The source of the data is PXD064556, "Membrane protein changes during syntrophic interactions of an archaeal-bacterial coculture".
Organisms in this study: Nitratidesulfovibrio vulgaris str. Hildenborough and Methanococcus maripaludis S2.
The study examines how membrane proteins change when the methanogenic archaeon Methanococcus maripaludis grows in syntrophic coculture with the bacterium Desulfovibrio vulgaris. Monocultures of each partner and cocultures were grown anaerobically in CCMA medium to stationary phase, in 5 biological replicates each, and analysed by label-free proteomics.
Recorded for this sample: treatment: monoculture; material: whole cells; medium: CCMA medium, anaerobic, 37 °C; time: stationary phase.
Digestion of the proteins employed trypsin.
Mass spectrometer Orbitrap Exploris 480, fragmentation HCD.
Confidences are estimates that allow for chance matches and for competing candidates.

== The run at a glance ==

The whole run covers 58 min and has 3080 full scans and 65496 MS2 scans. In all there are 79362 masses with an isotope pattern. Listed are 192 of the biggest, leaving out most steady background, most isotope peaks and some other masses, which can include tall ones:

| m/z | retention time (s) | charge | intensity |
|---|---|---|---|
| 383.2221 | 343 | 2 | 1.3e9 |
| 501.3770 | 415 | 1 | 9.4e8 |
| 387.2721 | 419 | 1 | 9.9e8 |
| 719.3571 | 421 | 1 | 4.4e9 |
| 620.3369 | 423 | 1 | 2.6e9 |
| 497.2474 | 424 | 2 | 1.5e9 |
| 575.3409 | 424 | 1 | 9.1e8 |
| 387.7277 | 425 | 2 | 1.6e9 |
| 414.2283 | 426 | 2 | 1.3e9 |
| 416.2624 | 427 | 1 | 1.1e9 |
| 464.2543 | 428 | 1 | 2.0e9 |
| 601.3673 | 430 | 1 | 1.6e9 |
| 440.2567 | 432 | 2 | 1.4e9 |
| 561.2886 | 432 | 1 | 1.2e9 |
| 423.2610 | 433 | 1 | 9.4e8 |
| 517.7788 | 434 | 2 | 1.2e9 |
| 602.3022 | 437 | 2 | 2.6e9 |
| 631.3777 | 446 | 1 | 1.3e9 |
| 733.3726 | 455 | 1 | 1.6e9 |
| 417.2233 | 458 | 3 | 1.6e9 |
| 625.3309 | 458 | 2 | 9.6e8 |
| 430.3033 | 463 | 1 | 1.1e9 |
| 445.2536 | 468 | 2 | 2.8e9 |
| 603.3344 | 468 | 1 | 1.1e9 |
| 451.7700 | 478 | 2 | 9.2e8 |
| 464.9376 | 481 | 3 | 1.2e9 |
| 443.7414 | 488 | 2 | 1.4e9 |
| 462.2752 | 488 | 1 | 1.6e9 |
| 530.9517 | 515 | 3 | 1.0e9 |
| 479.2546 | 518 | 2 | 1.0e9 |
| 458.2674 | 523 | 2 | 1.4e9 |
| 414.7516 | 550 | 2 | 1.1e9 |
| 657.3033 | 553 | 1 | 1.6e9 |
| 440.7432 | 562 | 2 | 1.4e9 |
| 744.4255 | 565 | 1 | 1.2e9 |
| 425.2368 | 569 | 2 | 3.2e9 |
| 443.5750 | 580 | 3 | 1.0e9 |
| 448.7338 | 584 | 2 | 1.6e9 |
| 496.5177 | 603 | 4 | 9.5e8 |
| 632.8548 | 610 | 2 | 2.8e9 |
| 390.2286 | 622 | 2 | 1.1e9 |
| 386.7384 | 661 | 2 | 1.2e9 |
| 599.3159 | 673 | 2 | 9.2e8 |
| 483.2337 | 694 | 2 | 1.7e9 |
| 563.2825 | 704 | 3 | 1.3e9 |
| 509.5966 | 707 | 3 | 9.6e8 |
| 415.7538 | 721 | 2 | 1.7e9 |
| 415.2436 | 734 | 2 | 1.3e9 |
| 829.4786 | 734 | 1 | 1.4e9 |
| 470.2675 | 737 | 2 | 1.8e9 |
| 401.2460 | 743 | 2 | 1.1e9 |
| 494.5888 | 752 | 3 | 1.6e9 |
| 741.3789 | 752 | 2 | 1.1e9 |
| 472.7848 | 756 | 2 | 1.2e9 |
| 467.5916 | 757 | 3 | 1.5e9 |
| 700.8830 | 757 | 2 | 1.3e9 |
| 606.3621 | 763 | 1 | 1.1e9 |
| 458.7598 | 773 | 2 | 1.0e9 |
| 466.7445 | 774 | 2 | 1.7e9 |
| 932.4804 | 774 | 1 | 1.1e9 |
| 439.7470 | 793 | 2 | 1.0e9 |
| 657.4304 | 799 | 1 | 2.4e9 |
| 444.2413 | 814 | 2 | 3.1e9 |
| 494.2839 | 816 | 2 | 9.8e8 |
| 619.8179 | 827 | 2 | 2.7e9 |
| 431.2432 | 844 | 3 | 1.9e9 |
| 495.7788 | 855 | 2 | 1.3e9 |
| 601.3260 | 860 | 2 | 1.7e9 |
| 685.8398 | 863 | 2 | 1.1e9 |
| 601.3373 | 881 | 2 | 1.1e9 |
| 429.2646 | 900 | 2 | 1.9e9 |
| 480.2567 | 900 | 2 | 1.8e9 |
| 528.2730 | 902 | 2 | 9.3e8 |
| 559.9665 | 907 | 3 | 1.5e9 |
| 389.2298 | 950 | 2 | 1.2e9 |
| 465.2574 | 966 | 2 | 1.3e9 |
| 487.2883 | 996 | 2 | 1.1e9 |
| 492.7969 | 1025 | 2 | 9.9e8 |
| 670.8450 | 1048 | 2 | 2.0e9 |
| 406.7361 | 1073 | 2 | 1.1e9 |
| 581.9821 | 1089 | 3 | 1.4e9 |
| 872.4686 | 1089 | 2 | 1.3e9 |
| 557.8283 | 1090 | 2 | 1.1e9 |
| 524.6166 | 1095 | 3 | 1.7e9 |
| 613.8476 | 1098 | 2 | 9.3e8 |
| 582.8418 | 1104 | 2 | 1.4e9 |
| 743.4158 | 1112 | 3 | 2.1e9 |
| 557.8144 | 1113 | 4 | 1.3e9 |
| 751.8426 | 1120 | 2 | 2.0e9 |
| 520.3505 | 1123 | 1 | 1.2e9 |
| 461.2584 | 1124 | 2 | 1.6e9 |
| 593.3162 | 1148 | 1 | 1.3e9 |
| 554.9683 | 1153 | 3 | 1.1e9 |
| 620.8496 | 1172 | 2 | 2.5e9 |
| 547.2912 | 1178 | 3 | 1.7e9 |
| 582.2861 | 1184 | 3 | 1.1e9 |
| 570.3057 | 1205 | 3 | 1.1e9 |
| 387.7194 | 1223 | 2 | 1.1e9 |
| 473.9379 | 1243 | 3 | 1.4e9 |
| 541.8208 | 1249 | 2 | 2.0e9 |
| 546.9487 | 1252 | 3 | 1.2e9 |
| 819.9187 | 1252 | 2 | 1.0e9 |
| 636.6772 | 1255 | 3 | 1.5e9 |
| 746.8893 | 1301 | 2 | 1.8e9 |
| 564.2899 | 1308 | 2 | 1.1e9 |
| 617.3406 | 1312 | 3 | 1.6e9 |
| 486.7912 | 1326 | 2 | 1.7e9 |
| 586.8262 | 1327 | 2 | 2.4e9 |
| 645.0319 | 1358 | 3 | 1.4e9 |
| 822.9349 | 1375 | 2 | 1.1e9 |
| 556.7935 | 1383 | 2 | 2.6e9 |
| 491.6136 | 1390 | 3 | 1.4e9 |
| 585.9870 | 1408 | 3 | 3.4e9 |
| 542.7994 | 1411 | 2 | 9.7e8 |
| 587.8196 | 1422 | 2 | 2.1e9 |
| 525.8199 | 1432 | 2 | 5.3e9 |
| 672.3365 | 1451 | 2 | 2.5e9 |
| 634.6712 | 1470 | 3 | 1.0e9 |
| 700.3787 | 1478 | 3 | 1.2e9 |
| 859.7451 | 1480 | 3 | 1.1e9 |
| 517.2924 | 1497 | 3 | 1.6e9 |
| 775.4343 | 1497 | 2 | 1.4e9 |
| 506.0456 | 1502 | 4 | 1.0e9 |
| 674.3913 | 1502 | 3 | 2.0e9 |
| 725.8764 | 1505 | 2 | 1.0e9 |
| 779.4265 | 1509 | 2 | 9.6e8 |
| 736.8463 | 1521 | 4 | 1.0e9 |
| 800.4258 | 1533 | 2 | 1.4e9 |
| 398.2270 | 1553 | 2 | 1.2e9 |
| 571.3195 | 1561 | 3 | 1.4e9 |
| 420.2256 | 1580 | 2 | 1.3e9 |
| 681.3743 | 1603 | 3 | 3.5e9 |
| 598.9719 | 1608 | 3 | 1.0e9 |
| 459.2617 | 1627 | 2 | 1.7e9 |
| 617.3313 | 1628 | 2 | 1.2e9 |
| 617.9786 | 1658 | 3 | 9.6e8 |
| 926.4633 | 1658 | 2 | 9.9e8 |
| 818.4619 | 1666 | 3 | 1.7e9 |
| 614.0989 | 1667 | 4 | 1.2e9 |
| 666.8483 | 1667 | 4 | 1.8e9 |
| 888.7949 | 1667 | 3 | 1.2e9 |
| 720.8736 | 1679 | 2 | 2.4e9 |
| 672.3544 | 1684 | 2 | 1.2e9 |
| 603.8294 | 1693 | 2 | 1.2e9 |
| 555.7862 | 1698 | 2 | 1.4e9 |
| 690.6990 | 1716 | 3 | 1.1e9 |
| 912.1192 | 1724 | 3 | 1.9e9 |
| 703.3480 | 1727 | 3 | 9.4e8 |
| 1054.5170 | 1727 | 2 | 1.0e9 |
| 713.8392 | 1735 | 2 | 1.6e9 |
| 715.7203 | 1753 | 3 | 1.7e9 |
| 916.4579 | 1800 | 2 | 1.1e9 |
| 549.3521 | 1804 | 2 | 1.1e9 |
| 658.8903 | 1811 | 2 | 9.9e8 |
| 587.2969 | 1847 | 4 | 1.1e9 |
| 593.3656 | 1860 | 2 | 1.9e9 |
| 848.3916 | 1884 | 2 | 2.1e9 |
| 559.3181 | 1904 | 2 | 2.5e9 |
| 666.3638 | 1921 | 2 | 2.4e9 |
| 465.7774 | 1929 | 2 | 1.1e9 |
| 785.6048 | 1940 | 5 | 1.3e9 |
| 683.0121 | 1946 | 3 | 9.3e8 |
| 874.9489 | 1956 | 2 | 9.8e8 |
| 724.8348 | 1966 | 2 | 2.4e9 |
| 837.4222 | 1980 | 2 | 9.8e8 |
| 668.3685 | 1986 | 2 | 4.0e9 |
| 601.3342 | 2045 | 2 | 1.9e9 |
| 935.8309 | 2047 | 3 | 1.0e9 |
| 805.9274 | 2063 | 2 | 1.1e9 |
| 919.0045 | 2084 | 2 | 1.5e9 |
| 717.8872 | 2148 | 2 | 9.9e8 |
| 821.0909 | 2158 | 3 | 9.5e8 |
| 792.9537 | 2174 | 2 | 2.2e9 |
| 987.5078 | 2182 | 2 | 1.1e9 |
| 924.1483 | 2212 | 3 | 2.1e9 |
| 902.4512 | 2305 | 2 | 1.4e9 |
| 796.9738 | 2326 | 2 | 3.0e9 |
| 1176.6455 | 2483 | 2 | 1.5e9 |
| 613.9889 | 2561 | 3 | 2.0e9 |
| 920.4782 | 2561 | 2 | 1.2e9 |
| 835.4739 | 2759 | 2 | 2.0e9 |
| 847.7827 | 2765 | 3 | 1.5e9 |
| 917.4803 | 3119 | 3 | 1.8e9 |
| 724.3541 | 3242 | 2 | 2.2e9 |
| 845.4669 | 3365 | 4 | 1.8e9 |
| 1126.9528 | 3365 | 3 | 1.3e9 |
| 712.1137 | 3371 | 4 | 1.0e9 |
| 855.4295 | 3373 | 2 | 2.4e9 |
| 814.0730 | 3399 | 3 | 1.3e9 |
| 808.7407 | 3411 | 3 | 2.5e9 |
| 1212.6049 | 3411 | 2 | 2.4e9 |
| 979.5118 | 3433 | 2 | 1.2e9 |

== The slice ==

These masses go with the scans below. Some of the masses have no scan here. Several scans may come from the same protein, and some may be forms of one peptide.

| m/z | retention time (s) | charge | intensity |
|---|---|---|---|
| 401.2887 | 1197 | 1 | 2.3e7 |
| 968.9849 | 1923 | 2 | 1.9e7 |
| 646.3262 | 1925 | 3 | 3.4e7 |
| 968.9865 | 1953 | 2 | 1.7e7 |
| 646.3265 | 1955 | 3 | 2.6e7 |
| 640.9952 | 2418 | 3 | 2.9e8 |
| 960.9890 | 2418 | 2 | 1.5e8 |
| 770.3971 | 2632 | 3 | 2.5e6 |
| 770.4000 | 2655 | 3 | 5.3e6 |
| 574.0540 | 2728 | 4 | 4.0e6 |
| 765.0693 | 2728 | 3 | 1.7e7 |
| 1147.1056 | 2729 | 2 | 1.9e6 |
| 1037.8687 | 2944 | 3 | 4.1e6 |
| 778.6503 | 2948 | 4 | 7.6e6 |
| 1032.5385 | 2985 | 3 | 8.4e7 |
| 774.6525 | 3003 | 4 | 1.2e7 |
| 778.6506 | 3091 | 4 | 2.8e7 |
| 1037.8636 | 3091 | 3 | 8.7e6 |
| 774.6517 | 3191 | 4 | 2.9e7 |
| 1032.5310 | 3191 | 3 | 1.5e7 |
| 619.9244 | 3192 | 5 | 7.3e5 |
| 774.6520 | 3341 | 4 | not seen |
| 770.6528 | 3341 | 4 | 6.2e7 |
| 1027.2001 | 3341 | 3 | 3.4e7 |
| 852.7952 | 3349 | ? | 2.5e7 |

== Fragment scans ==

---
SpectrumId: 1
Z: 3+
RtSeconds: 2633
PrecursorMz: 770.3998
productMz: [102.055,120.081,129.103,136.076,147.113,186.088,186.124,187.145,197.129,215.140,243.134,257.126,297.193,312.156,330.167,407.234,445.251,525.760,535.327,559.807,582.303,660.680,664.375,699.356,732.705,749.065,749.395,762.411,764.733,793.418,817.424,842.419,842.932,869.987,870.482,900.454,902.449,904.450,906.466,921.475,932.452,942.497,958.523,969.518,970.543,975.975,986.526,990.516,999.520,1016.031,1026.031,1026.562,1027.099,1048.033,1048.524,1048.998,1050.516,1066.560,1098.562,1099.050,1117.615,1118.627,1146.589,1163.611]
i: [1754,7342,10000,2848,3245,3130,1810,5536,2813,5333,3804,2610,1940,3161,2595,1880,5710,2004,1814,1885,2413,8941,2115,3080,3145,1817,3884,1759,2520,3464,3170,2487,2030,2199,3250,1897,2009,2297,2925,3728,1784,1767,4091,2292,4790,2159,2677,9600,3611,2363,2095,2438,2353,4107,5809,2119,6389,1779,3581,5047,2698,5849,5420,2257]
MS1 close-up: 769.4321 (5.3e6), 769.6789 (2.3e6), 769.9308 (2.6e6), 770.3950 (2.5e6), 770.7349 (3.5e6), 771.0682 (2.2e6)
Top hit: ITDPAKLMEFIEQEEKM[Oxidation]LK
Certainty: very strong
Ions assigned: 129.103 = y1-H2O | 990.516 = y16²⁺ | 660.680 = y16³⁺ | 120.081 = imm(F) | 1050.516 = y8 | 187.145 = a2 | 1146.589 = b10 | 215.140 = b2 | 1048.033 = y17²⁺ | 958.523 = y16-CH4SO²⁺ | 749.395 = parent-CH4SO³⁺+i | 243.134 = internal-IE | 921.475 = y7 | 999.520 = b9 | 1098.562 = y18²⁺ | 793.418 = y6 | 870.482 = b8 | 147.113 = y1 | 312.156 = b3-H2O | 732.705 = y18³⁺ | 906.466 = y14²⁺ | 197.129 = b2-H2O | 986.526 = y8-CH4SO | 330.167 = b3 | 764.733 = parent-NH3³⁺ | 842.419 = y13²⁺ | 582.303 = y9²⁺ | 1016.031 = y17-CH4SO²⁺ | 904.450 = y7-NH3 | 1163.611 = y9 | 664.375 = y5 | 525.760 = y8²⁺ | 297.193 = internal-PAK | 407.234 = y3 | 749.065 = parent-CH4SO³⁺ | 535.327 = y4 | 1066.560 = y18-CH4SO²⁺ | 102.055 = imm(E)

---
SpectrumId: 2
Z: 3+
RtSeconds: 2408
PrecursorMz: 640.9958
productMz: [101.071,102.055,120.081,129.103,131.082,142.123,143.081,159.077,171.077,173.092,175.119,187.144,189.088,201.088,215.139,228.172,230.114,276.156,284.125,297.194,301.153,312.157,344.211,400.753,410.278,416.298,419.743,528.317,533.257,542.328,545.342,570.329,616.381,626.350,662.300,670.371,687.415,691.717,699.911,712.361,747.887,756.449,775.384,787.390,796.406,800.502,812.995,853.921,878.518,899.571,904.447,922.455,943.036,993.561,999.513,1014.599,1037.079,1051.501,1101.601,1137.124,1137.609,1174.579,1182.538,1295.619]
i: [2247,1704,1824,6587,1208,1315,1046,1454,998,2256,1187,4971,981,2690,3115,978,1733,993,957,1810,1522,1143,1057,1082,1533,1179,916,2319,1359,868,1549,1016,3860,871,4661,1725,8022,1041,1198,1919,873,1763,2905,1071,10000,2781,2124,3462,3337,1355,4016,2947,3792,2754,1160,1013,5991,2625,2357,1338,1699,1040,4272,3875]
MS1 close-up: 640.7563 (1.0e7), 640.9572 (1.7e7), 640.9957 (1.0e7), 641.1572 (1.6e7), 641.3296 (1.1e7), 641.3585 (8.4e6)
Against scan 1, the neutral mass is about 388.21 Da lighter. Recurring here: that scan's b2 and b9. Shifted by that mass, divided by the ion's charge: scan 1's y5 to 276.156 (y2 here), y7 to 533.257 (y4 here), y8 to 662.300 (y5 here), y9 to 775.384 (y6 here), y14²⁺ to 712.361 (y11²⁺ here).
Top hit: ITDPAKLMEFIEQEEK
Certainty: very strong
Ions assigned: 796.406 = y13²⁺ | 129.103 = y1-H2O | 187.144 = a2 | 662.300 = y5 | 1182.538 = y9 | 904.447 = y15²⁺ | 1295.619 = y10 | 853.921 = y14²⁺ | 215.139 = b2 | 922.455 = y7 | 775.384 = y6 | 1051.501 = y8 | 101.071 = imm(Q) | 712.361 = y11²⁺ | 120.081 = imm(F) | 297.194 = internal-PAK | 102.055 = imm(E) | 410.278 = internal-PAKL | 533.257 = y4 | 999.513 = b9 | 312.157 = b3-H2O | 276.156 = y2 | 284.125 = internal-DPA | 747.887 = y12²⁺ | 626.350 = b6
Probable co-eluting peptide: VKTQAIQSAAESTEMLLRIDDVIAAEKLR (5+), giving 175.119 = y1 | 228.172 = b2 | 416.298 = y3 | 528.317 = b5 | 545.342 = y4 | 616.381 = y5 | 687.415 = y6 | 800.502 = y7 | 899.571 = y8 | 1014.599 = y9

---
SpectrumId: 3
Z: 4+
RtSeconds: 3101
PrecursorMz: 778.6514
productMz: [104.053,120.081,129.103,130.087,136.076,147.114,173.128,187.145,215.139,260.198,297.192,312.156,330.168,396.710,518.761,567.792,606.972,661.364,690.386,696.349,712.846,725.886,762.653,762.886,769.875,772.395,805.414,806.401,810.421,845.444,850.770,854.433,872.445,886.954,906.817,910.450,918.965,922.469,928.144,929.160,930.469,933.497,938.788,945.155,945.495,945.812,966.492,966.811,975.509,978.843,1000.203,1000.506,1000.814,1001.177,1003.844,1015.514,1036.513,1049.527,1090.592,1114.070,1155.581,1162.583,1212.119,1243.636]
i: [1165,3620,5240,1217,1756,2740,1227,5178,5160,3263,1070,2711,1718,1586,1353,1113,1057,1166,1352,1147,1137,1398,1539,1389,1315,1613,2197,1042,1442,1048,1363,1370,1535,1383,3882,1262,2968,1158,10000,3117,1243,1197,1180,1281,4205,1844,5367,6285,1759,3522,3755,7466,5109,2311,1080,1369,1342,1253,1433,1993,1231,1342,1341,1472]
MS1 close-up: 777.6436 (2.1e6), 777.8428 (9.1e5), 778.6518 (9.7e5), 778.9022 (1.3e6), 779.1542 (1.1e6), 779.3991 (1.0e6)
Relative to scan 1, this peptide measures about 802.40 Da heavier. Recurring here: that scan's b2, b3 and y1. Moved by the same mass, divided by the ion's charge: scan 1's y13²⁺ to 1243.636 (y20²⁺ here), y16³⁺ to 928.144 (y23³⁺ here).
Top hit: ITDPAKLM[Oxidation]EFIEQEEKM[Oxidation]LKDMVAEIK
Certainty: very strong
Ions assigned: 928.144 = y23³⁺ | 966.492 = y24³⁺ | 129.103 = y1-H2O | 187.145 = a2 | 215.139 = b2 | 120.081 = imm(F) | 260.198 = y2 | 918.965 = y15²⁺ | 147.114 = y1 | 312.156 = b3-H2O | 805.414 = y7 | 975.509 = y16²⁺ | 330.168 = b3 | 762.653 = parent-CH4SO⁴⁺ | 1243.636 = y20²⁺ | 725.886 = y12²⁺ | 886.954 = y15-CH4SO²⁺ | 854.433 = y14²⁺ | 1015.514 = b9 | 690.386 = y6 | 1162.583 = b10 | 910.450 = y15-NH3²⁺ | 130.087 = y1-NH3 | 933.497 = y8 | 661.364 = y11²⁺ | 104.053 = imm(M) | 297.192 = internal-PAK | 845.444 = y14-H2O²⁺

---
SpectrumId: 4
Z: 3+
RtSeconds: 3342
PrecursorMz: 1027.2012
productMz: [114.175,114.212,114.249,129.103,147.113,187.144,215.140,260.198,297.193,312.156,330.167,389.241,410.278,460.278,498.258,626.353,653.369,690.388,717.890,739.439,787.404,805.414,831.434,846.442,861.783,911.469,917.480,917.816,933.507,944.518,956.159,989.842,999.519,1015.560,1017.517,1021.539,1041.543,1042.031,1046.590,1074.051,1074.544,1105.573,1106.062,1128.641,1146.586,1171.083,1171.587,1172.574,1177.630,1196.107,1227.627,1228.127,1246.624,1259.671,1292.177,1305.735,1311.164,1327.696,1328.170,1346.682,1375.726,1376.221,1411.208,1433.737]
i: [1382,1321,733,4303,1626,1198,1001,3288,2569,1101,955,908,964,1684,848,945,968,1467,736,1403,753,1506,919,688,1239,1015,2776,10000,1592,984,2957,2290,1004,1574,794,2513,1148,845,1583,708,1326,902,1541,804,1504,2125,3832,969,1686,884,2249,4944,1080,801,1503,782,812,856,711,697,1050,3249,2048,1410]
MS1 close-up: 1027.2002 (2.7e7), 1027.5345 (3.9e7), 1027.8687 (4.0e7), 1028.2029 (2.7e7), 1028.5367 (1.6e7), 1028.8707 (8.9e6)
Against scan 3, the neutral mass is about 31.99 Da lighter. Recurring here: that scan's b2, b3, y1, y2, y6, y7 and y8. Moved by the same mass, divided by the ion's charge: that scan's y20²⁺ to 1227.627, y23³⁺ to 917.480.
Top hit: ITDPAKLMEFIEQEEKMLKDMVAEIK
Certainty: very strong
Ions assigned: 1228.127 = y20²⁺+i | 129.103 = y1-H2O | 1171.587 = y19²⁺+i | 260.198 = y2 | 1376.221 = y23²⁺+i | 917.480 = y23³⁺ | 297.193 = internal-PAK | 1227.627 = y20²⁺ | 1171.083 = y19²⁺ | 1177.630 = y10 | 460.278 = y4 | 147.113 = y1 | 933.507 = y8 | 1046.590 = y9 | 805.414 = y7 | 1146.586 = b10 | 690.388 = y6 | 739.439 = b7 | 1074.544 = b18²⁺+i | 187.144 = a2 | 312.156 = b3-H2O | 1375.726 = y23²⁺ | 999.519 = b9 | 215.140 = b2 | 653.369 = y11²⁺ | 410.278 = internal-PAKL | 330.167 = b3 | 626.353 = b6 | 389.241 = y3 | 1105.573 = y18²⁺ | 498.258 = b5 | 1259.671 = b11 | 1305.735 = y11 | 787.404 = y7-H2O | 717.890 = y12²⁺ | 1074.051 = b18²⁺ | 846.442 = y14²⁺
Probable co-eluting peptide: KINEVTVLIKDVAEQTGLLALNASIEAAR (3+), giving 831.434 = y8 | 944.518 = y9 | 1015.560 = y10 | 1128.641 = y11

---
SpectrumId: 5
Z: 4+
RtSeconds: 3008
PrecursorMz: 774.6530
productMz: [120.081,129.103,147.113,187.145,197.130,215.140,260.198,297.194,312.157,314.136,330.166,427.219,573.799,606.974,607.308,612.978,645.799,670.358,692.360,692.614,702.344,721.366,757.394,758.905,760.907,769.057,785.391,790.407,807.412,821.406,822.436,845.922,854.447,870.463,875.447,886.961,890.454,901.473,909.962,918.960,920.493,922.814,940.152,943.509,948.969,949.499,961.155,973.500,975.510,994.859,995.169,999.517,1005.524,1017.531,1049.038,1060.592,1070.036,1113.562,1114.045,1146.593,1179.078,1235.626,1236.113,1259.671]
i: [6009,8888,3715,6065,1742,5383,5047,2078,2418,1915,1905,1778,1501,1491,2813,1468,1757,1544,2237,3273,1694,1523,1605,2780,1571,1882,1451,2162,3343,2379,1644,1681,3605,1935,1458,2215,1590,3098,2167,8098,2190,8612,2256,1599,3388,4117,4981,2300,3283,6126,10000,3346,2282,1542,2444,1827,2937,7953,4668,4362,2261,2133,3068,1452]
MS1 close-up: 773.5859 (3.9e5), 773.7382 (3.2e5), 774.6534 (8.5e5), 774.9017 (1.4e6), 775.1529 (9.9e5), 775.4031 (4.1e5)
Relative to scan 3, the neutral mass is about 15.99 Da lighter. The peaks in common include scan 3's b2, b3, y1, y2, y14²⁺, y15²⁺ and y16²⁺. Moved by the same mass, divided by the ion's charge: scan 3's b9 to 999.517, b10 to 1146.593, y20²⁺ to 1235.626, y23³⁺ to 922.814, y24³⁺ to 961.155.
Top hit: ITDPAKLMEFIEQEEKMLKDM[Oxidation]VAEIK
Certainty: very strong
Ions assigned: 129.103 = y1-H2O | 922.814 = y23³⁺ | 918.960 = y15²⁺ | 1113.562 = y18²⁺ | 187.145 = a2 | 120.081 = imm(F) | 215.140 = b2 | 260.198 = y2 | 961.155 = y24³⁺ | 1146.593 = b10 | 949.499 = y8 | 147.113 = y1 | 854.447 = y14²⁺ | 999.517 = b9 | 975.510 = y16²⁺ | 692.614 = y23⁴⁺+i | 1049.038 = y17²⁺ | 312.157 = b3-H2O | 821.406 = y7 | 1179.078 = y19²⁺ | 692.360 = y23⁴⁺ | 886.961 = y15-CH4SO²⁺ | 909.962 = y15-H2O²⁺ | 790.407 = y13²⁺ | 1235.626 = y20²⁺ | 297.194 = internal-PAK | 870.463 = b8 | 314.136 = internal-TDP | 330.166 = b3 | 427.219 = b4 | 197.130 = b2-H2O | 845.922 = y14-NH3²⁺ | 822.436 = y14-CH4SO²⁺ | 943.509 = y16-CH4SO²⁺ | 890.454 = y22³⁺ | 670.358 = internal-PAKLME | 573.799 = b10²⁺ | 612.978 = y15³⁺ | 1259.671 = b11

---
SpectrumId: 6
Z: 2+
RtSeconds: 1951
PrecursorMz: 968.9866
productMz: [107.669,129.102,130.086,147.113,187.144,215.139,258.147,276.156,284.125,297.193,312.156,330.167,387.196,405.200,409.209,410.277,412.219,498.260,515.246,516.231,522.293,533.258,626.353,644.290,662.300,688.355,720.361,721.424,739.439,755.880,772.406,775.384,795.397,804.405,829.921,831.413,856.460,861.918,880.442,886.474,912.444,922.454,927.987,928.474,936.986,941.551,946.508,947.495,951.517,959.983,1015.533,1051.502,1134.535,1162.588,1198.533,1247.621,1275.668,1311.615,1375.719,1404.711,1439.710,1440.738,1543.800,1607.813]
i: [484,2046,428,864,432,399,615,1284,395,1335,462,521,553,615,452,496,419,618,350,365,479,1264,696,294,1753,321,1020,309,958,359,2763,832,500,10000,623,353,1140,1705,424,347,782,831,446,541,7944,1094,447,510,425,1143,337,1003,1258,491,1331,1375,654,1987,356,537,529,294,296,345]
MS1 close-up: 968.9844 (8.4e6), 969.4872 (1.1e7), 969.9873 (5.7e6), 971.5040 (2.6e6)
Compared with scan 2, the neutral mass is about 15.99 Da heavier. Shared peaks include scan 2's b2, b6, y2, y4, y5, y6, y7 and y8. Shifted by that mass, divided by the ion's charge: scan 2's y9 to 1198.533, y10 to 1311.615, y11²⁺ to 720.361, y12²⁺ to 755.880, y13²⁺ to 804.405.
Top hit: ITDPAKLM[Oxidation]EFIEQEEK
Certainty: very strong
Ions assigned: 804.405 = y13²⁺ | 936.986 = parent-CH4SO²⁺ | 772.406 = y13-CH4SO²⁺ | 129.102 = y1-H2O | 1311.615 = y10 | 662.300 = y5 | 861.918 = y14²⁺ | 1247.621 = y10-CH4SO | 297.193 = internal-PAK | 1198.533 = y9 | 276.156 = y2 | 533.258 = y4 | 1134.535 = y9-CH4SO | 959.983 = parent-H2O²⁺ | 720.361 = y11²⁺ | 1051.502 = y8 | 739.439 = b7 | 147.113 = y1 | 775.384 = y6 | 922.454 = y7 | 912.444 = y15²⁺ | 626.353 = b6 | 1275.668 = b11 | 829.921 = y14-CH4SO²⁺ | 498.260 = b5 | 258.147 = y2-H2O | 405.200 = y3 | 1404.711 = b12 | 1439.710 = y11 | 330.167 = b3 | 795.397 = y13-H2O²⁺ | 410.277 = internal-PAKL | 1162.588 = b10 | 312.156 = b3-H2O | 409.209 = b4-H2O | 187.144 = a2 | 130.086 = y1-NH3 | 951.517 = b9-CH4SO | 880.442 = y15-CH4SO²⁺ | 412.219 = internal-DPAK | 215.139 = b2 | 284.125 = internal-DPA | 516.231 = y4-NH3 | 755.880 = y12²⁺ | 1375.719 = y11-CH4SO | 831.413 = b14²⁺ | 515.246 = y4-H2O | 886.474 = b8 | 1607.813 = y13 | 721.424 = b7-H2O | 1543.800 = y13-CH4SO | 644.290 = y5-H2O

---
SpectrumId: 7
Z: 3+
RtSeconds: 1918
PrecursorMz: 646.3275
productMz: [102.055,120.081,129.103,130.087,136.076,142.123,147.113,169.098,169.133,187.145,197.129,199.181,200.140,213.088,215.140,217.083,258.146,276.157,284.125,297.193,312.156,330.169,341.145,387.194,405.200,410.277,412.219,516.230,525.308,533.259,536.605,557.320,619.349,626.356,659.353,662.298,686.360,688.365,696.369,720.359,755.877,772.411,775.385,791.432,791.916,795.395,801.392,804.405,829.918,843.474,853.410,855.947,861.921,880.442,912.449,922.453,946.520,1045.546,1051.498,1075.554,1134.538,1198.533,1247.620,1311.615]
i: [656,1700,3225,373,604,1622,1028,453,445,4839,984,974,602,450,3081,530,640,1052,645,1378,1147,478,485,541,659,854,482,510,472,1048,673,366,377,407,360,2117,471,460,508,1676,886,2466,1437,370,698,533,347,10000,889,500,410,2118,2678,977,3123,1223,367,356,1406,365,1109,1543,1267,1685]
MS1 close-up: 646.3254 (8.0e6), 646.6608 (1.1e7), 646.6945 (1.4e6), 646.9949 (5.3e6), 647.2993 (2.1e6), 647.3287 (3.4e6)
Same neutral mass as scan 6, at another charge. The peaks in common include that scan's y8, y9, y10, y11²⁺, y12²⁺, y13²⁺, y14²⁺ and y15²⁺.
Top hit: ITDPAKLM[Oxidation]EFIEQEEK
Certainty: very strong
Ions assigned: 804.405 = y13²⁺ | 187.145 = a2 | 129.103 = y1-H2O | 912.449 = y15²⁺ | 215.140 = b2 | 861.921 = y14²⁺ | 772.411 = y13-CH4SO²⁺ | 662.298 = y5 | 120.081 = imm(F) | 1311.615 = y10 | 720.359 = y11²⁺ | 1198.533 = y9 | 775.385 = y6 | 1051.498 = y8 | 297.193 = internal-PAK | 1247.620 = y10-CH4SO | 922.453 = y7 | 312.156 = b3-H2O | 1134.538 = y9-CH4SO | 276.157 = y2 | 533.259 = y4 | 147.113 = y1 | 197.129 = b2-H2O | 880.442 = y15-CH4SO²⁺ | 829.918 = y14-CH4SO²⁺ | 755.877 = y12²⁺ | 410.277 = internal-PAKL | 536.605 = y13³⁺ | 405.200 = y3 | 102.055 = imm(E) | 284.125 = internal-DPA | 258.146 = y2-H2O | 200.140 = internal-AK | 795.395 = y13-H2O²⁺ | 217.083 = internal-TD | 516.230 = y4-NH3 | 412.219 = internal-DPAK | 330.169 = b3 | 686.360 = internal-PAKLM[Oxidation]E | 688.365 = y11-CH4SO²⁺ | 169.098 = internal-PA | 213.088 = internal-DP | 853.410 = y14-NH3²⁺ | 626.356 = b6 | 130.087 = y1-NH3

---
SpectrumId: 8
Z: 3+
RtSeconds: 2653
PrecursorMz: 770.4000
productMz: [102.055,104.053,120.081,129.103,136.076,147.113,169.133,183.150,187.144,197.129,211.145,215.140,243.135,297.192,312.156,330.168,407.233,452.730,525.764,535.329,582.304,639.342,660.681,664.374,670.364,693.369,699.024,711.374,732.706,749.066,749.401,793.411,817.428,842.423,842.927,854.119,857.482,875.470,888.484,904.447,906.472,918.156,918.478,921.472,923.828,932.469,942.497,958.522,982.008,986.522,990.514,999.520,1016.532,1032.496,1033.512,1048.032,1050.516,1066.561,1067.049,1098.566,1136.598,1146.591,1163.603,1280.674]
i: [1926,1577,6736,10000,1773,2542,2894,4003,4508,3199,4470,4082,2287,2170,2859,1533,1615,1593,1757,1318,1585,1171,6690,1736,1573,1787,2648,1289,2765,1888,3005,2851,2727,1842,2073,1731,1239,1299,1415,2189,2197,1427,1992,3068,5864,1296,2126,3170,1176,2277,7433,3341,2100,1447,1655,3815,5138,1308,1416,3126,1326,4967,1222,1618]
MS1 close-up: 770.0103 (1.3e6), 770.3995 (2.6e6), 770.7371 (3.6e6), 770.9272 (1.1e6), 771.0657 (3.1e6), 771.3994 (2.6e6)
The same precursor as scan 1 and at about the same time. The peaks in common include scan 1's y9, y9²⁺, y13²⁺, y14²⁺, y16²⁺, y16³⁺, y17²⁺ and y18³⁺.
Top hit: ITDPAKLMEFIEQEEKM[Oxidation]LK
Certainty: very strong
Ions assigned: 129.103 = y1-H2O | 990.514 = y16²⁺ | 120.081 = imm(F) | 660.681 = y16³⁺ | 1050.516 = y8 | 1146.591 = b10 | 187.144 = a2 | 215.140 = b2 | 1048.032 = y17²⁺ | 999.520 = b9 | 197.129 = b2-H2O | 958.522 = y16-CH4SO²⁺ | 921.472 = y7 | 749.401 = parent-CH4SO³⁺+i | 312.156 = b3-H2O | 793.411 = y6 | 732.706 = y18³⁺ | 699.024 = y17³⁺ | 147.113 = y1 | 243.135 = internal-IE | 986.522 = y8-CH4SO | 906.472 = y14²⁺ | 904.447 = y7-NH3 | 297.192 = internal-PAK | 842.927 = y13²⁺+i | 102.055 = imm(E) | 749.066 = parent-CH4SO³⁺ | 842.423 = y13²⁺ | 525.764 = y8²⁺ | 664.374 = y5 | 407.233 = y3 | 452.730 = y7-NH3²⁺ | 582.304 = y9²⁺ | 104.053 = imm(M) | 670.364 = internal-PAKLME | 330.168 = b3 | 1032.496 = y8-H2O | 535.329 = y4 | 1163.603 = y9 | 982.008 = y16-NH3²⁺

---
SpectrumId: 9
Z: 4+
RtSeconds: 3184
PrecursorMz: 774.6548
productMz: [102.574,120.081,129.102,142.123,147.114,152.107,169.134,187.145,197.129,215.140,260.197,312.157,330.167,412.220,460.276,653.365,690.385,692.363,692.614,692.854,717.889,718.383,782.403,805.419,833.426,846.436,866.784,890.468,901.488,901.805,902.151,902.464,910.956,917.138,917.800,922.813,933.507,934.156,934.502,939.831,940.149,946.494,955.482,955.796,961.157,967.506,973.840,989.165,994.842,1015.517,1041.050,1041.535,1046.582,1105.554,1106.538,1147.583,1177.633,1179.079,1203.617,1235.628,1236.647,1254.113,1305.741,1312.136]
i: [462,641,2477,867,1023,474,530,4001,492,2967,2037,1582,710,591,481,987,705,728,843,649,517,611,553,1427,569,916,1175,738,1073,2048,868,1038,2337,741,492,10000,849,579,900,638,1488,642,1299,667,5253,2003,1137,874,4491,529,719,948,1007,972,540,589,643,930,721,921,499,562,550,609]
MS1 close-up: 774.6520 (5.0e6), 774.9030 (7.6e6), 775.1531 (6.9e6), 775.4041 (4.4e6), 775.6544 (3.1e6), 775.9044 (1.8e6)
Same precursor as scan 5, but 3 min later. A modification may sit on another residue here, which would move the fragments between the two sites. The peaks in common include that scan's y1, y2, y19²⁺, y20²⁺, y22³⁺, y23³⁺, y23⁴⁺ and y24³⁺.
Top hit: ITDPAKLM[Oxidation]EFIEQEEKMLKDMVAEIK
Certainty: very strong
Ions assigned: 922.813 = y23³⁺ | 961.157 = y24³⁺ | 994.842 = y25³⁺ | 187.145 = a2 | 215.140 = b2 | 129.102 = y1-H2O | 910.956 = y15²⁺ | 260.197 = y2 | 967.506 = y16²⁺ | 312.157 = b3-H2O | 805.419 = y7 | 866.784 = y21³⁺ | 902.464 = y15-NH3²⁺ | 147.114 = y1 | 1046.582 = y9 | 653.365 = y11²⁺ | 1105.554 = y18²⁺ | 1179.079 = y19²⁺ | 1235.628 = y20²⁺ | 846.436 = y14²⁺ | 934.502 = y8+i | 933.507 = y8 | 692.614 = y23⁴⁺+i | 890.468 = y22³⁺ | 692.363 = y23⁴⁺ | 1203.617 = b20²⁺ | 1041.050 = y17²⁺ | 330.167 = b3 | 690.385 = y6 | 1177.633 = y10 | 120.081 = imm(F) | 412.220 = internal-DPAK | 782.403 = y13²⁺ | 1305.741 = y11 | 1015.517 = b9 | 717.889 = y12²⁺ | 197.129 = b2-H2O | 460.276 = y4

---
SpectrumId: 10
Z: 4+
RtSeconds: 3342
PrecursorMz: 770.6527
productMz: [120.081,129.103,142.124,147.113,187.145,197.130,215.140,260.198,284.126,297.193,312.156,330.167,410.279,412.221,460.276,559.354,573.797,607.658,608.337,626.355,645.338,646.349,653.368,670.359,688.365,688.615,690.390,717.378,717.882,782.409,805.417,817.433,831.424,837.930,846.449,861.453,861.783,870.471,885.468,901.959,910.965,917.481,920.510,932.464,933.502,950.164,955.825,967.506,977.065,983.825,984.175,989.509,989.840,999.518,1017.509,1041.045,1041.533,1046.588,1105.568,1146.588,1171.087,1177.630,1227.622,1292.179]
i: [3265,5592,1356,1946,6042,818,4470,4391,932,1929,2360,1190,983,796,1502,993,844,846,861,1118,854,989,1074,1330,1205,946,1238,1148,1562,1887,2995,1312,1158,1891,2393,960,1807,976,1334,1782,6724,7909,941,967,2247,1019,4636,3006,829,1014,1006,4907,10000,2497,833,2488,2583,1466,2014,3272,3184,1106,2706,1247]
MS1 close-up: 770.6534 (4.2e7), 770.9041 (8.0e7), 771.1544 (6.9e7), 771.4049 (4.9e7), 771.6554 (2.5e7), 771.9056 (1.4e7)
The same neutral mass as scan 4, in a different charge state and at about the same time. The peaks in common include scan 4's y10, y11²⁺, y12²⁺, y14²⁺, y18²⁺, y19²⁺, y20²⁺ and y23³⁺.
Top hit: ITDPAKLMEFIEQEEKMLKDMVAEIK
Certainty: very strong
Ions assigned: 989.840 = y25³⁺+i | 917.481 = y23³⁺ | 910.965 = y15²⁺ | 187.145 = a2 | 129.103 = y1-H2O | 989.509 = y25³⁺ | 955.825 = y24³⁺ | 215.140 = b2 | 260.198 = y2 | 1146.588 = b10 | 120.081 = imm(F) | 1171.087 = y19²⁺ | 967.506 = y16²⁺ | 805.417 = y7 | 1227.622 = y20²⁺ | 999.518 = b9 | 1041.045 = y17²⁺ | 846.449 = y14²⁺ | 312.156 = b3-H2O | 933.502 = y8 | 1105.568 = y18²⁺ | 147.113 = y1 | 297.193 = internal-PAK | 837.930 = y14-NH3²⁺ | 782.409 = y13²⁺ | 861.783 = y21³⁺+i | 901.959 = y15-H2O²⁺ | 717.882 = y12²⁺ | 460.276 = y4 | 1046.588 = y9 | 670.359 = internal-PAKLME | 690.390 = y6 | 688.365 = y23⁴⁺ | 330.167 = b3 | 626.355 = b6 | 1177.630 = y10 | 653.368 = y11²⁺ | 559.354 = y5 | 410.279 = internal-PAKL | 870.471 = b8 | 861.453 = y21³⁺ | 688.615 = y23⁴⁺+i | 284.126 = internal-DPA | 608.337 = b6-H2O | 645.338 = y16³⁺ | 573.797 = b10²⁺ | 1017.509 = b17²⁺ | 197.130 = b2-H2O | 412.221 = internal-DPAK

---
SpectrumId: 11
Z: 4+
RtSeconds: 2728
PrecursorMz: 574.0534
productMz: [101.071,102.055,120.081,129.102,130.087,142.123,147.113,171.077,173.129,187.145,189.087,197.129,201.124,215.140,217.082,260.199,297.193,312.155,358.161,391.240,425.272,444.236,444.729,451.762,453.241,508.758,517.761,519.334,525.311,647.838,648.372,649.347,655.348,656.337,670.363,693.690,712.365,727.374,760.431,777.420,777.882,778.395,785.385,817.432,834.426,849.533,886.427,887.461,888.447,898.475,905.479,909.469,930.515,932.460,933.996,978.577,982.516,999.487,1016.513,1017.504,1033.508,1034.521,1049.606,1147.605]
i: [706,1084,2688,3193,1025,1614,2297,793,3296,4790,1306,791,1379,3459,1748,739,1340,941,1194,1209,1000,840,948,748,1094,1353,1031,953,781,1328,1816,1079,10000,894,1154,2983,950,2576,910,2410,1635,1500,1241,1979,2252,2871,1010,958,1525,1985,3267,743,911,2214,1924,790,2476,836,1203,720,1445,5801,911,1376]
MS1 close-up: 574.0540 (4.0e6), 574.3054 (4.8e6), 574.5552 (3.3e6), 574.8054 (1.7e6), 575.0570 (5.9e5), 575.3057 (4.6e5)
Compared with scan 1, this peptide measures about 15.99 Da lighter. Shared peaks include scan 1's b2 and y1. Moved by the same mass: that scan's y3 to 391.240, y4 to 519.334, y5 to 648.372, y6 to 777.420, y7 to 905.479.
Top hit: ITDPAKLMEFIEQEEKMLK
Certainty: very strong
Ions assigned: 655.348 = y16³⁺ | 1034.521 = y8 | 187.145 = a2 | 215.140 = b2 | 905.479 = y7 | 129.102 = y1-H2O | 693.690 = y17³⁺ | 120.081 = imm(F) | 727.374 = y18³⁺ | 982.516 = y16²⁺ | 777.420 = y6 | 147.113 = y1 | 834.426 = y13²⁺ | 898.475 = y14²⁺ | 933.996 = y15²⁺ | 648.372 = y5 | 217.082 = internal-TD | 777.882 = y12²⁺ | 888.447 = y7-NH3 | 1147.605 = y9 | 508.758 = y8-H2O²⁺ | 297.193 = internal-PAK | 647.838 = y10²⁺ | 189.087 = internal-TD-CO | 391.240 = y3 | 1016.513 = y8-H2O | 670.363 = internal-PAKLME | 453.241 = y7²⁺ | 102.055 = imm(E) | 517.761 = y8²⁺ | 130.087 = y1-NH3 | 887.461 = y7-H2O | 519.334 = y4 | 712.365 = y11²⁺ | 444.729 = y7-NH3²⁺ | 312.155 = b3-H2O | 444.236 = y7-H2O²⁺ | 197.129 = b2-H2O | 260.199 = y2 | 1017.504 = b17²⁺ | 101.071 = imm(Q)

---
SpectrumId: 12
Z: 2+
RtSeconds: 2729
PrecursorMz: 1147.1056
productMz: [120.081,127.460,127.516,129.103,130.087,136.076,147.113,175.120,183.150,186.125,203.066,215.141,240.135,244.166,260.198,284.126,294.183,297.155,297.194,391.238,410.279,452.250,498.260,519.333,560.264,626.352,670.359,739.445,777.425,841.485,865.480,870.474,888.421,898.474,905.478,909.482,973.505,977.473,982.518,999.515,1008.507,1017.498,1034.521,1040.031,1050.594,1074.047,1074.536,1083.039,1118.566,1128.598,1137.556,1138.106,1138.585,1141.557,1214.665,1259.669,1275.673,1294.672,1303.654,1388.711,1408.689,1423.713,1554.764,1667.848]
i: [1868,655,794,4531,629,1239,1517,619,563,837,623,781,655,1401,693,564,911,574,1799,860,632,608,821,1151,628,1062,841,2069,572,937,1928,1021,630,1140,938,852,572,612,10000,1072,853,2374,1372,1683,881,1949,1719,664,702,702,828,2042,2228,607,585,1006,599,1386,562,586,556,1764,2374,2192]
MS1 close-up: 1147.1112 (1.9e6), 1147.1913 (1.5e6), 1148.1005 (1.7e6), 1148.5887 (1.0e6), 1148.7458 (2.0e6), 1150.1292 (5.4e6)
The same neutral mass as scan 11, in a different charge state and at about the same time. Recurring here: that scan's y2, y3, y4, y6, y7, y8, y14²⁺ and y16²⁺.
Top hit: ITDPAKLMEFIEQEEKMLK
Certainty: very strong
Ions assigned: 982.518 = y16²⁺ | 129.103 = y1-H2O | 1017.498 = b17²⁺ | 1554.764 = y12 | 1138.585 = parent-NH3²⁺ | 1667.848 = y13 | 739.445 = b7 | 1138.106 = parent-H2O²⁺ | 1074.047 = b18²⁺ | 120.081 = imm(F) | 297.194 = internal-PAK | 1423.713 = y11 | 1040.031 = y17²⁺ | 147.113 = y1 | 1294.672 = y10 | 1034.521 = y8 | 519.333 = y4 | 898.474 = y14²⁺ | 999.515 = b9 | 626.352 = b6 | 870.474 = b8 | 1259.669 = b11 | 905.478 = y7 | 391.238 = y3 | 1008.507 = b17-H2O²⁺ | 670.359 = internal-PAKLME | 498.260 = b5 | 215.141 = b2 | 1128.598 = b10-H2O | 260.198 = y2 | 410.279 = internal-PAKL | 130.087 = y1-NH3 | 1388.711 = b12 | 777.425 = y6 | 973.505 = y16-H2O²⁺ | 284.126 = internal-DPA

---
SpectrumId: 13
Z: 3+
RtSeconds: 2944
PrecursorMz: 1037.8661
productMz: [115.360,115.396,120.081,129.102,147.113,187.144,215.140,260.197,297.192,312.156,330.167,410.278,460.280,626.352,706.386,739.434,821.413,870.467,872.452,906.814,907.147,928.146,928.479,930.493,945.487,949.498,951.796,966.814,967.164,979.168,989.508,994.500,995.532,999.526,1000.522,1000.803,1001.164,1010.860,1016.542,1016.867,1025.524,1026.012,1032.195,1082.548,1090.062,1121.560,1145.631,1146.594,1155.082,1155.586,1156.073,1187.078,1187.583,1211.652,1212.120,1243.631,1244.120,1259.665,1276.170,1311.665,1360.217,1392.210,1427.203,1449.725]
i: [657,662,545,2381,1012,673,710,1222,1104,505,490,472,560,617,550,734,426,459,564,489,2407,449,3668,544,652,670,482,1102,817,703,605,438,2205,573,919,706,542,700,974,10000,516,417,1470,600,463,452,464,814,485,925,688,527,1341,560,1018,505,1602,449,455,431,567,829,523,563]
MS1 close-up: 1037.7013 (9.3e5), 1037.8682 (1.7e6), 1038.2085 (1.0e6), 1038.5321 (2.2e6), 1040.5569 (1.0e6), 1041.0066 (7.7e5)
The same neutral mass as scan 3, in a different charge state, but 3 min earlier. A modification may sit on another residue here, which would move the fragments between the two sites. The peaks in common include that scan's b2, b3, y1, y2, y20²⁺ and y23³⁺.
Top hit: ITDPAKLMEFIEQEEKM[Oxidation]LKDM[Oxidation]VAEIK
Certainty: very strong
Ions assigned: 129.102 = y1-H2O | 1032.195 = parent-NH3³⁺ | 1187.583 = y19²⁺+i | 260.197 = y2 | 297.192 = internal-PAK | 147.113 = y1 | 1155.586 = y19-CH4SO²⁺+i | 1146.594 = b10 | 739.434 = b7 | 215.140 = b2 | 187.144 = a2 | 949.498 = y8 | 626.352 = b6 | 999.526 = b9 | 1449.725 = y12-NH3 | 460.280 = y4 | 706.386 = y6 | 120.081 = imm(F) | 1187.078 = y19²⁺ | 312.156 = b3-H2O | 1243.631 = y20²⁺ | 330.167 = b3 | 1155.082 = y19-CH4SO²⁺ | 410.278 = internal-PAKL | 1145.631 = y10-CH4SO | 870.467 = b8 | 1121.560 = y18²⁺ | 1259.665 = b11 | 928.146 = y23³⁺ | 821.413 = y7

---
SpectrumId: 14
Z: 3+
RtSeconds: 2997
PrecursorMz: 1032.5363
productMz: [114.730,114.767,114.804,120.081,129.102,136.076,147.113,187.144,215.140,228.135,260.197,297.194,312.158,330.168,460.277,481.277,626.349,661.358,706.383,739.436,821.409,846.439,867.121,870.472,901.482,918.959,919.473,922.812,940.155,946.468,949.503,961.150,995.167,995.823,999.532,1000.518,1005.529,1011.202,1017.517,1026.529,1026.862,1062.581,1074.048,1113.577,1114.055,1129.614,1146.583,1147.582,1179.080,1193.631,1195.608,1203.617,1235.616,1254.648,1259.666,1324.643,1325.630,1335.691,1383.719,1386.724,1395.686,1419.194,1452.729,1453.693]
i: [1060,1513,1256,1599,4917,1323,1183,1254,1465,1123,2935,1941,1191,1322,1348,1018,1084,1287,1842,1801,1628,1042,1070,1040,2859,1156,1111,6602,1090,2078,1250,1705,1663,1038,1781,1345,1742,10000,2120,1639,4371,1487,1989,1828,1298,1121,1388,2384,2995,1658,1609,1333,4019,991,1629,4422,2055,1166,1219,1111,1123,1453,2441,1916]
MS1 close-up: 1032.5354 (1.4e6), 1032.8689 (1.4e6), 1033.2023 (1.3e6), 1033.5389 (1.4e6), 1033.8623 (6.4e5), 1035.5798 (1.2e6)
Same neutral mass as scan 9, at another charge, but 3 min earlier. A modification may sit on another residue here, which would move the fragments between the two sites. The peaks in common include scan 9's b3, y1, y2, y4, y19²⁺, y20²⁺, y23³⁺ and y24³⁺.
Top hit: ITDPAKLMEFIEQEEKMLKDM[Oxidation]VAEIK
Certainty: very strong
Ions assigned: 1011.202 = parent-CH4SO³⁺ | 922.812 = y23³⁺ | 129.102 = y1-H2O | 1026.862 = parent-NH3³⁺ | 1235.616 = y20²⁺ | 1179.080 = y19²⁺ | 260.197 = y2 | 1017.517 = b17²⁺ | 1074.048 = b18²⁺ | 297.194 = internal-PAK | 706.383 = y6 | 1113.577 = y18²⁺ | 739.436 = b7 | 999.532 = b9 | 961.150 = y24³⁺ | 1193.631 = y10 | 1026.529 = parent-H2O³⁺ | 1259.666 = b11 | 821.409 = y7 | 1195.608 = b20²⁺ | 120.081 = imm(F) | 1062.581 = y9 | 215.140 = b2 | 1146.583 = b10 | 460.277 = y4 | 1203.617 = y20-CH4SO²⁺ | 330.168 = b3 | 661.358 = y11²⁺ | 187.144 = a2 | 949.503 = y8 | 1383.719 = y23²⁺ | 312.158 = b3-H2O | 147.113 = y1 | 918.959 = y15²⁺ | 626.349 = b6 | 870.472 = b8

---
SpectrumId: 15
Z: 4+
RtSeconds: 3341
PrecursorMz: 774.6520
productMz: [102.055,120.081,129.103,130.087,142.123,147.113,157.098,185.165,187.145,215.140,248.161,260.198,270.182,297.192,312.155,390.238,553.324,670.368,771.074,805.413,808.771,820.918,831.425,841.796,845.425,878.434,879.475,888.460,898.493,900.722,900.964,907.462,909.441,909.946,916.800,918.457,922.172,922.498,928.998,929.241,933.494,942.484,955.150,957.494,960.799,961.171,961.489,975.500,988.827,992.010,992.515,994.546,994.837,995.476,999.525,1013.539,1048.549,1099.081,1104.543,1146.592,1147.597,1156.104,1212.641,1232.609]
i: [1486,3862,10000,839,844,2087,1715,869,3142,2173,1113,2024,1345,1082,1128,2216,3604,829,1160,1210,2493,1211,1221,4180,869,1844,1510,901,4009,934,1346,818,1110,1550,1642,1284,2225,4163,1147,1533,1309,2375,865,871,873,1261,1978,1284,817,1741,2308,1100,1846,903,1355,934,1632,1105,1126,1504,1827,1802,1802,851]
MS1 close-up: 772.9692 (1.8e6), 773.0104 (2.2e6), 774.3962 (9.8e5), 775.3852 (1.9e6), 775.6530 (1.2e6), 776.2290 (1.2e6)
The same precursor as scan 5, but 6 min later. A modification may sit on another residue here, which would move the fragments between the two sites. The peaks in common include that scan's b2, b9, b10, y1, y2 and y16²⁺.
Top hit: ITDPAKLMEFIEQEEKM[Oxidation]LKDMVAEIK
Certainty: strong
Ions assigned: 129.103 = y1-H2O | 120.081 = imm(F) | 187.145 = a2 | 215.140 = b2 | 147.113 = y1 | 260.198 = y2 | 994.837 = y25³⁺ | 1147.597 = b10+i | 909.946 = y15-H2O²⁺ | 1146.592 = b10 | 102.055 = imm(E) | 999.525 = b9 | 975.500 = y16²⁺ | 805.413 = y7 | 312.155 = b3-H2O | 1104.543 = y18-H2O²⁺ | 297.192 = internal-PAK | 845.425 = y14-H2O²⁺ | 130.087 = y1-NH3

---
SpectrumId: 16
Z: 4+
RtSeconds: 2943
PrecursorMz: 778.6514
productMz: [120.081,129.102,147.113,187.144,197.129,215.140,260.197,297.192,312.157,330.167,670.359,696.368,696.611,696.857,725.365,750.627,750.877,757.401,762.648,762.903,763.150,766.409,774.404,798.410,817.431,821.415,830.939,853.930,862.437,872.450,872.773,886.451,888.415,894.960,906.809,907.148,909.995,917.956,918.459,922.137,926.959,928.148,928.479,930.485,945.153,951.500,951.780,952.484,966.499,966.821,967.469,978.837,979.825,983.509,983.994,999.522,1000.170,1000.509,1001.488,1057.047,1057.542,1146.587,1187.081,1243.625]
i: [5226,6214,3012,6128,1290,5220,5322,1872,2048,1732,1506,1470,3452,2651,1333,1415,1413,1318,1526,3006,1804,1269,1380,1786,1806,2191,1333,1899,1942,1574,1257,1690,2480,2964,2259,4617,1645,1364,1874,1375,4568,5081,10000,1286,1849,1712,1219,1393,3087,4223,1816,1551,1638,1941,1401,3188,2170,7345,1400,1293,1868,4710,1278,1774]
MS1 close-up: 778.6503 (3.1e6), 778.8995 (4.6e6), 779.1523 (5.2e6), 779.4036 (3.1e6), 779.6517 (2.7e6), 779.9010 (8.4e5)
Same precursor as scan 3, but 3 min earlier. A modification may sit on another residue here, which would move the fragments between the two sites. Recurring here: scan 3's b2, b3, y1, y2, y20²⁺, y23³⁺ and y24³⁺.
Top hit: ITDPAKLMEFIEQEEKM[Oxidation]LKDM[Oxidation]VAEIK
Certainty: very strong
Ions assigned: 928.479 = y23³⁺+i | 1000.509 = y25³⁺+i | 129.102 = y1-H2O | 187.144 = a2 | 260.197 = y2 | 120.081 = imm(F) | 215.140 = b2 | 928.148 = y23³⁺ | 1146.587 = b10 | 926.959 = y15²⁺ | 999.522 = b9 | 966.499 = y24³⁺ | 147.113 = y1 | 762.903 = parent-CH4SO⁴⁺+i | 894.960 = y15-CH4SO²⁺ | 821.415 = y7 | 1000.170 = y25³⁺ | 312.157 = b3-H2O | 862.437 = y14²⁺ | 983.509 = y16²⁺ | 853.930 = y14-NH3²⁺ | 918.459 = y15-NH3²⁺ | 297.192 = internal-PAK | 1057.542 = y17²⁺+i | 763.150 = parent-CH4SO⁴⁺+2i | 798.410 = y13²⁺ | 1243.625 = y20²⁺ | 330.167 = b3 | 951.500 = y16-CH4SO²⁺ | 762.648 = parent-CH4SO⁴⁺ | 670.359 = internal-PAKLME | 774.404 = parent-NH3⁴⁺ | 917.956 = y15-H2O²⁺ | 725.365 = y12-NH3²⁺ | 1057.047 = y17²⁺ | 197.129 = b2-H2O | 1187.081 = y19²⁺ | 766.409 = y13-CH4SO²⁺

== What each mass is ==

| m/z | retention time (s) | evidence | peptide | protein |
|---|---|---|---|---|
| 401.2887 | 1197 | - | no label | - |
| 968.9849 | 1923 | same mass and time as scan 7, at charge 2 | ITDPAKLM[Oxidation]EFIEQEEK | groL |
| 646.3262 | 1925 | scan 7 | ITDPAKLM[Oxidation]EFIEQEEK | groL |
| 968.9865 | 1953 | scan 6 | ITDPAKLM[Oxidation]EFIEQEEK | groL |
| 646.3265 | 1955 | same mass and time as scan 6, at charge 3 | ITDPAKLM[Oxidation]EFIEQEEK | groL |
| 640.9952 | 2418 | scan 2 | ITDPAKLMEFIEQEEK | groL |
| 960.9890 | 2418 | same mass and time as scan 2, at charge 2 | ITDPAKLMEFIEQEEK | groL |
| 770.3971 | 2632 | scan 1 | ITDPAKLMEFIEQEEKM[Oxidation]LK | groL |
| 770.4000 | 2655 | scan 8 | ITDPAKLMEFIEQEEKM[Oxidation]LK | groL |
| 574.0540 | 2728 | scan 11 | ITDPAKLMEFIEQEEKMLK | groL |
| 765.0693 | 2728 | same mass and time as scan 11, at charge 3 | ITDPAKLMEFIEQEEKMLK | groL |
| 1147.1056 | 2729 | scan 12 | ITDPAKLMEFIEQEEKMLK | groL |
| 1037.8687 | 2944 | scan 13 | ITDPAKLMEFIEQEEKM[Oxidation]LKDM[Oxidation]VAEIK | groL |
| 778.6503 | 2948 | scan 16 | ITDPAKLMEFIEQEEKM[Oxidation]LKDM[Oxidation]VAEIK | groL |
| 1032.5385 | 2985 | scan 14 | ITDPAKLMEFIEQEEKMLKDM[Oxidation]VAEIK | groL |
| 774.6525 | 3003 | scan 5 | ITDPAKLMEFIEQEEKMLKDM[Oxidation]VAEIK | groL |
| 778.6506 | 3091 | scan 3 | ITDPAKLM[Oxidation]EFIEQEEKM[Oxidation]LKDMVAEIK | groL |
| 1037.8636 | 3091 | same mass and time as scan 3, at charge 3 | ITDPAKLM[Oxidation]EFIEQEEKM[Oxidation]LKDMVAEIK | groL |
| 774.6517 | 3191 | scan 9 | ITDPAKLM[Oxidation]EFIEQEEKMLKDMVAEIK | groL |
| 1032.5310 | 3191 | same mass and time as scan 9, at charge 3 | ITDPAKLM[Oxidation]EFIEQEEKMLKDMVAEIK | groL |
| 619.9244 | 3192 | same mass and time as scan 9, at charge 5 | ITDPAKLM[Oxidation]EFIEQEEKMLKDMVAEIK | groL |
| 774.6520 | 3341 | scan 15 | ITDPAKLMEFIEQEEKM[Oxidation]LKDMVAEIK | groL |
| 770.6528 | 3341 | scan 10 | ITDPAKLMEFIEQEEKMLKDMVAEIK | groL |
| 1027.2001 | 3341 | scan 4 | ITDPAKLMEFIEQEEKMLKDMVAEIK | groL |
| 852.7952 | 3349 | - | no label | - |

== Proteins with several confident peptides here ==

- Scans 1, 2, 3, 4, 5, 6, 7, 8, 9, 10, 11, 12, 13, 14, 15 and 16: 3 peptides of Thermosome subunit (groL, A0A2L1CBG1). These scans cover residues 252-277 of its 543 residues.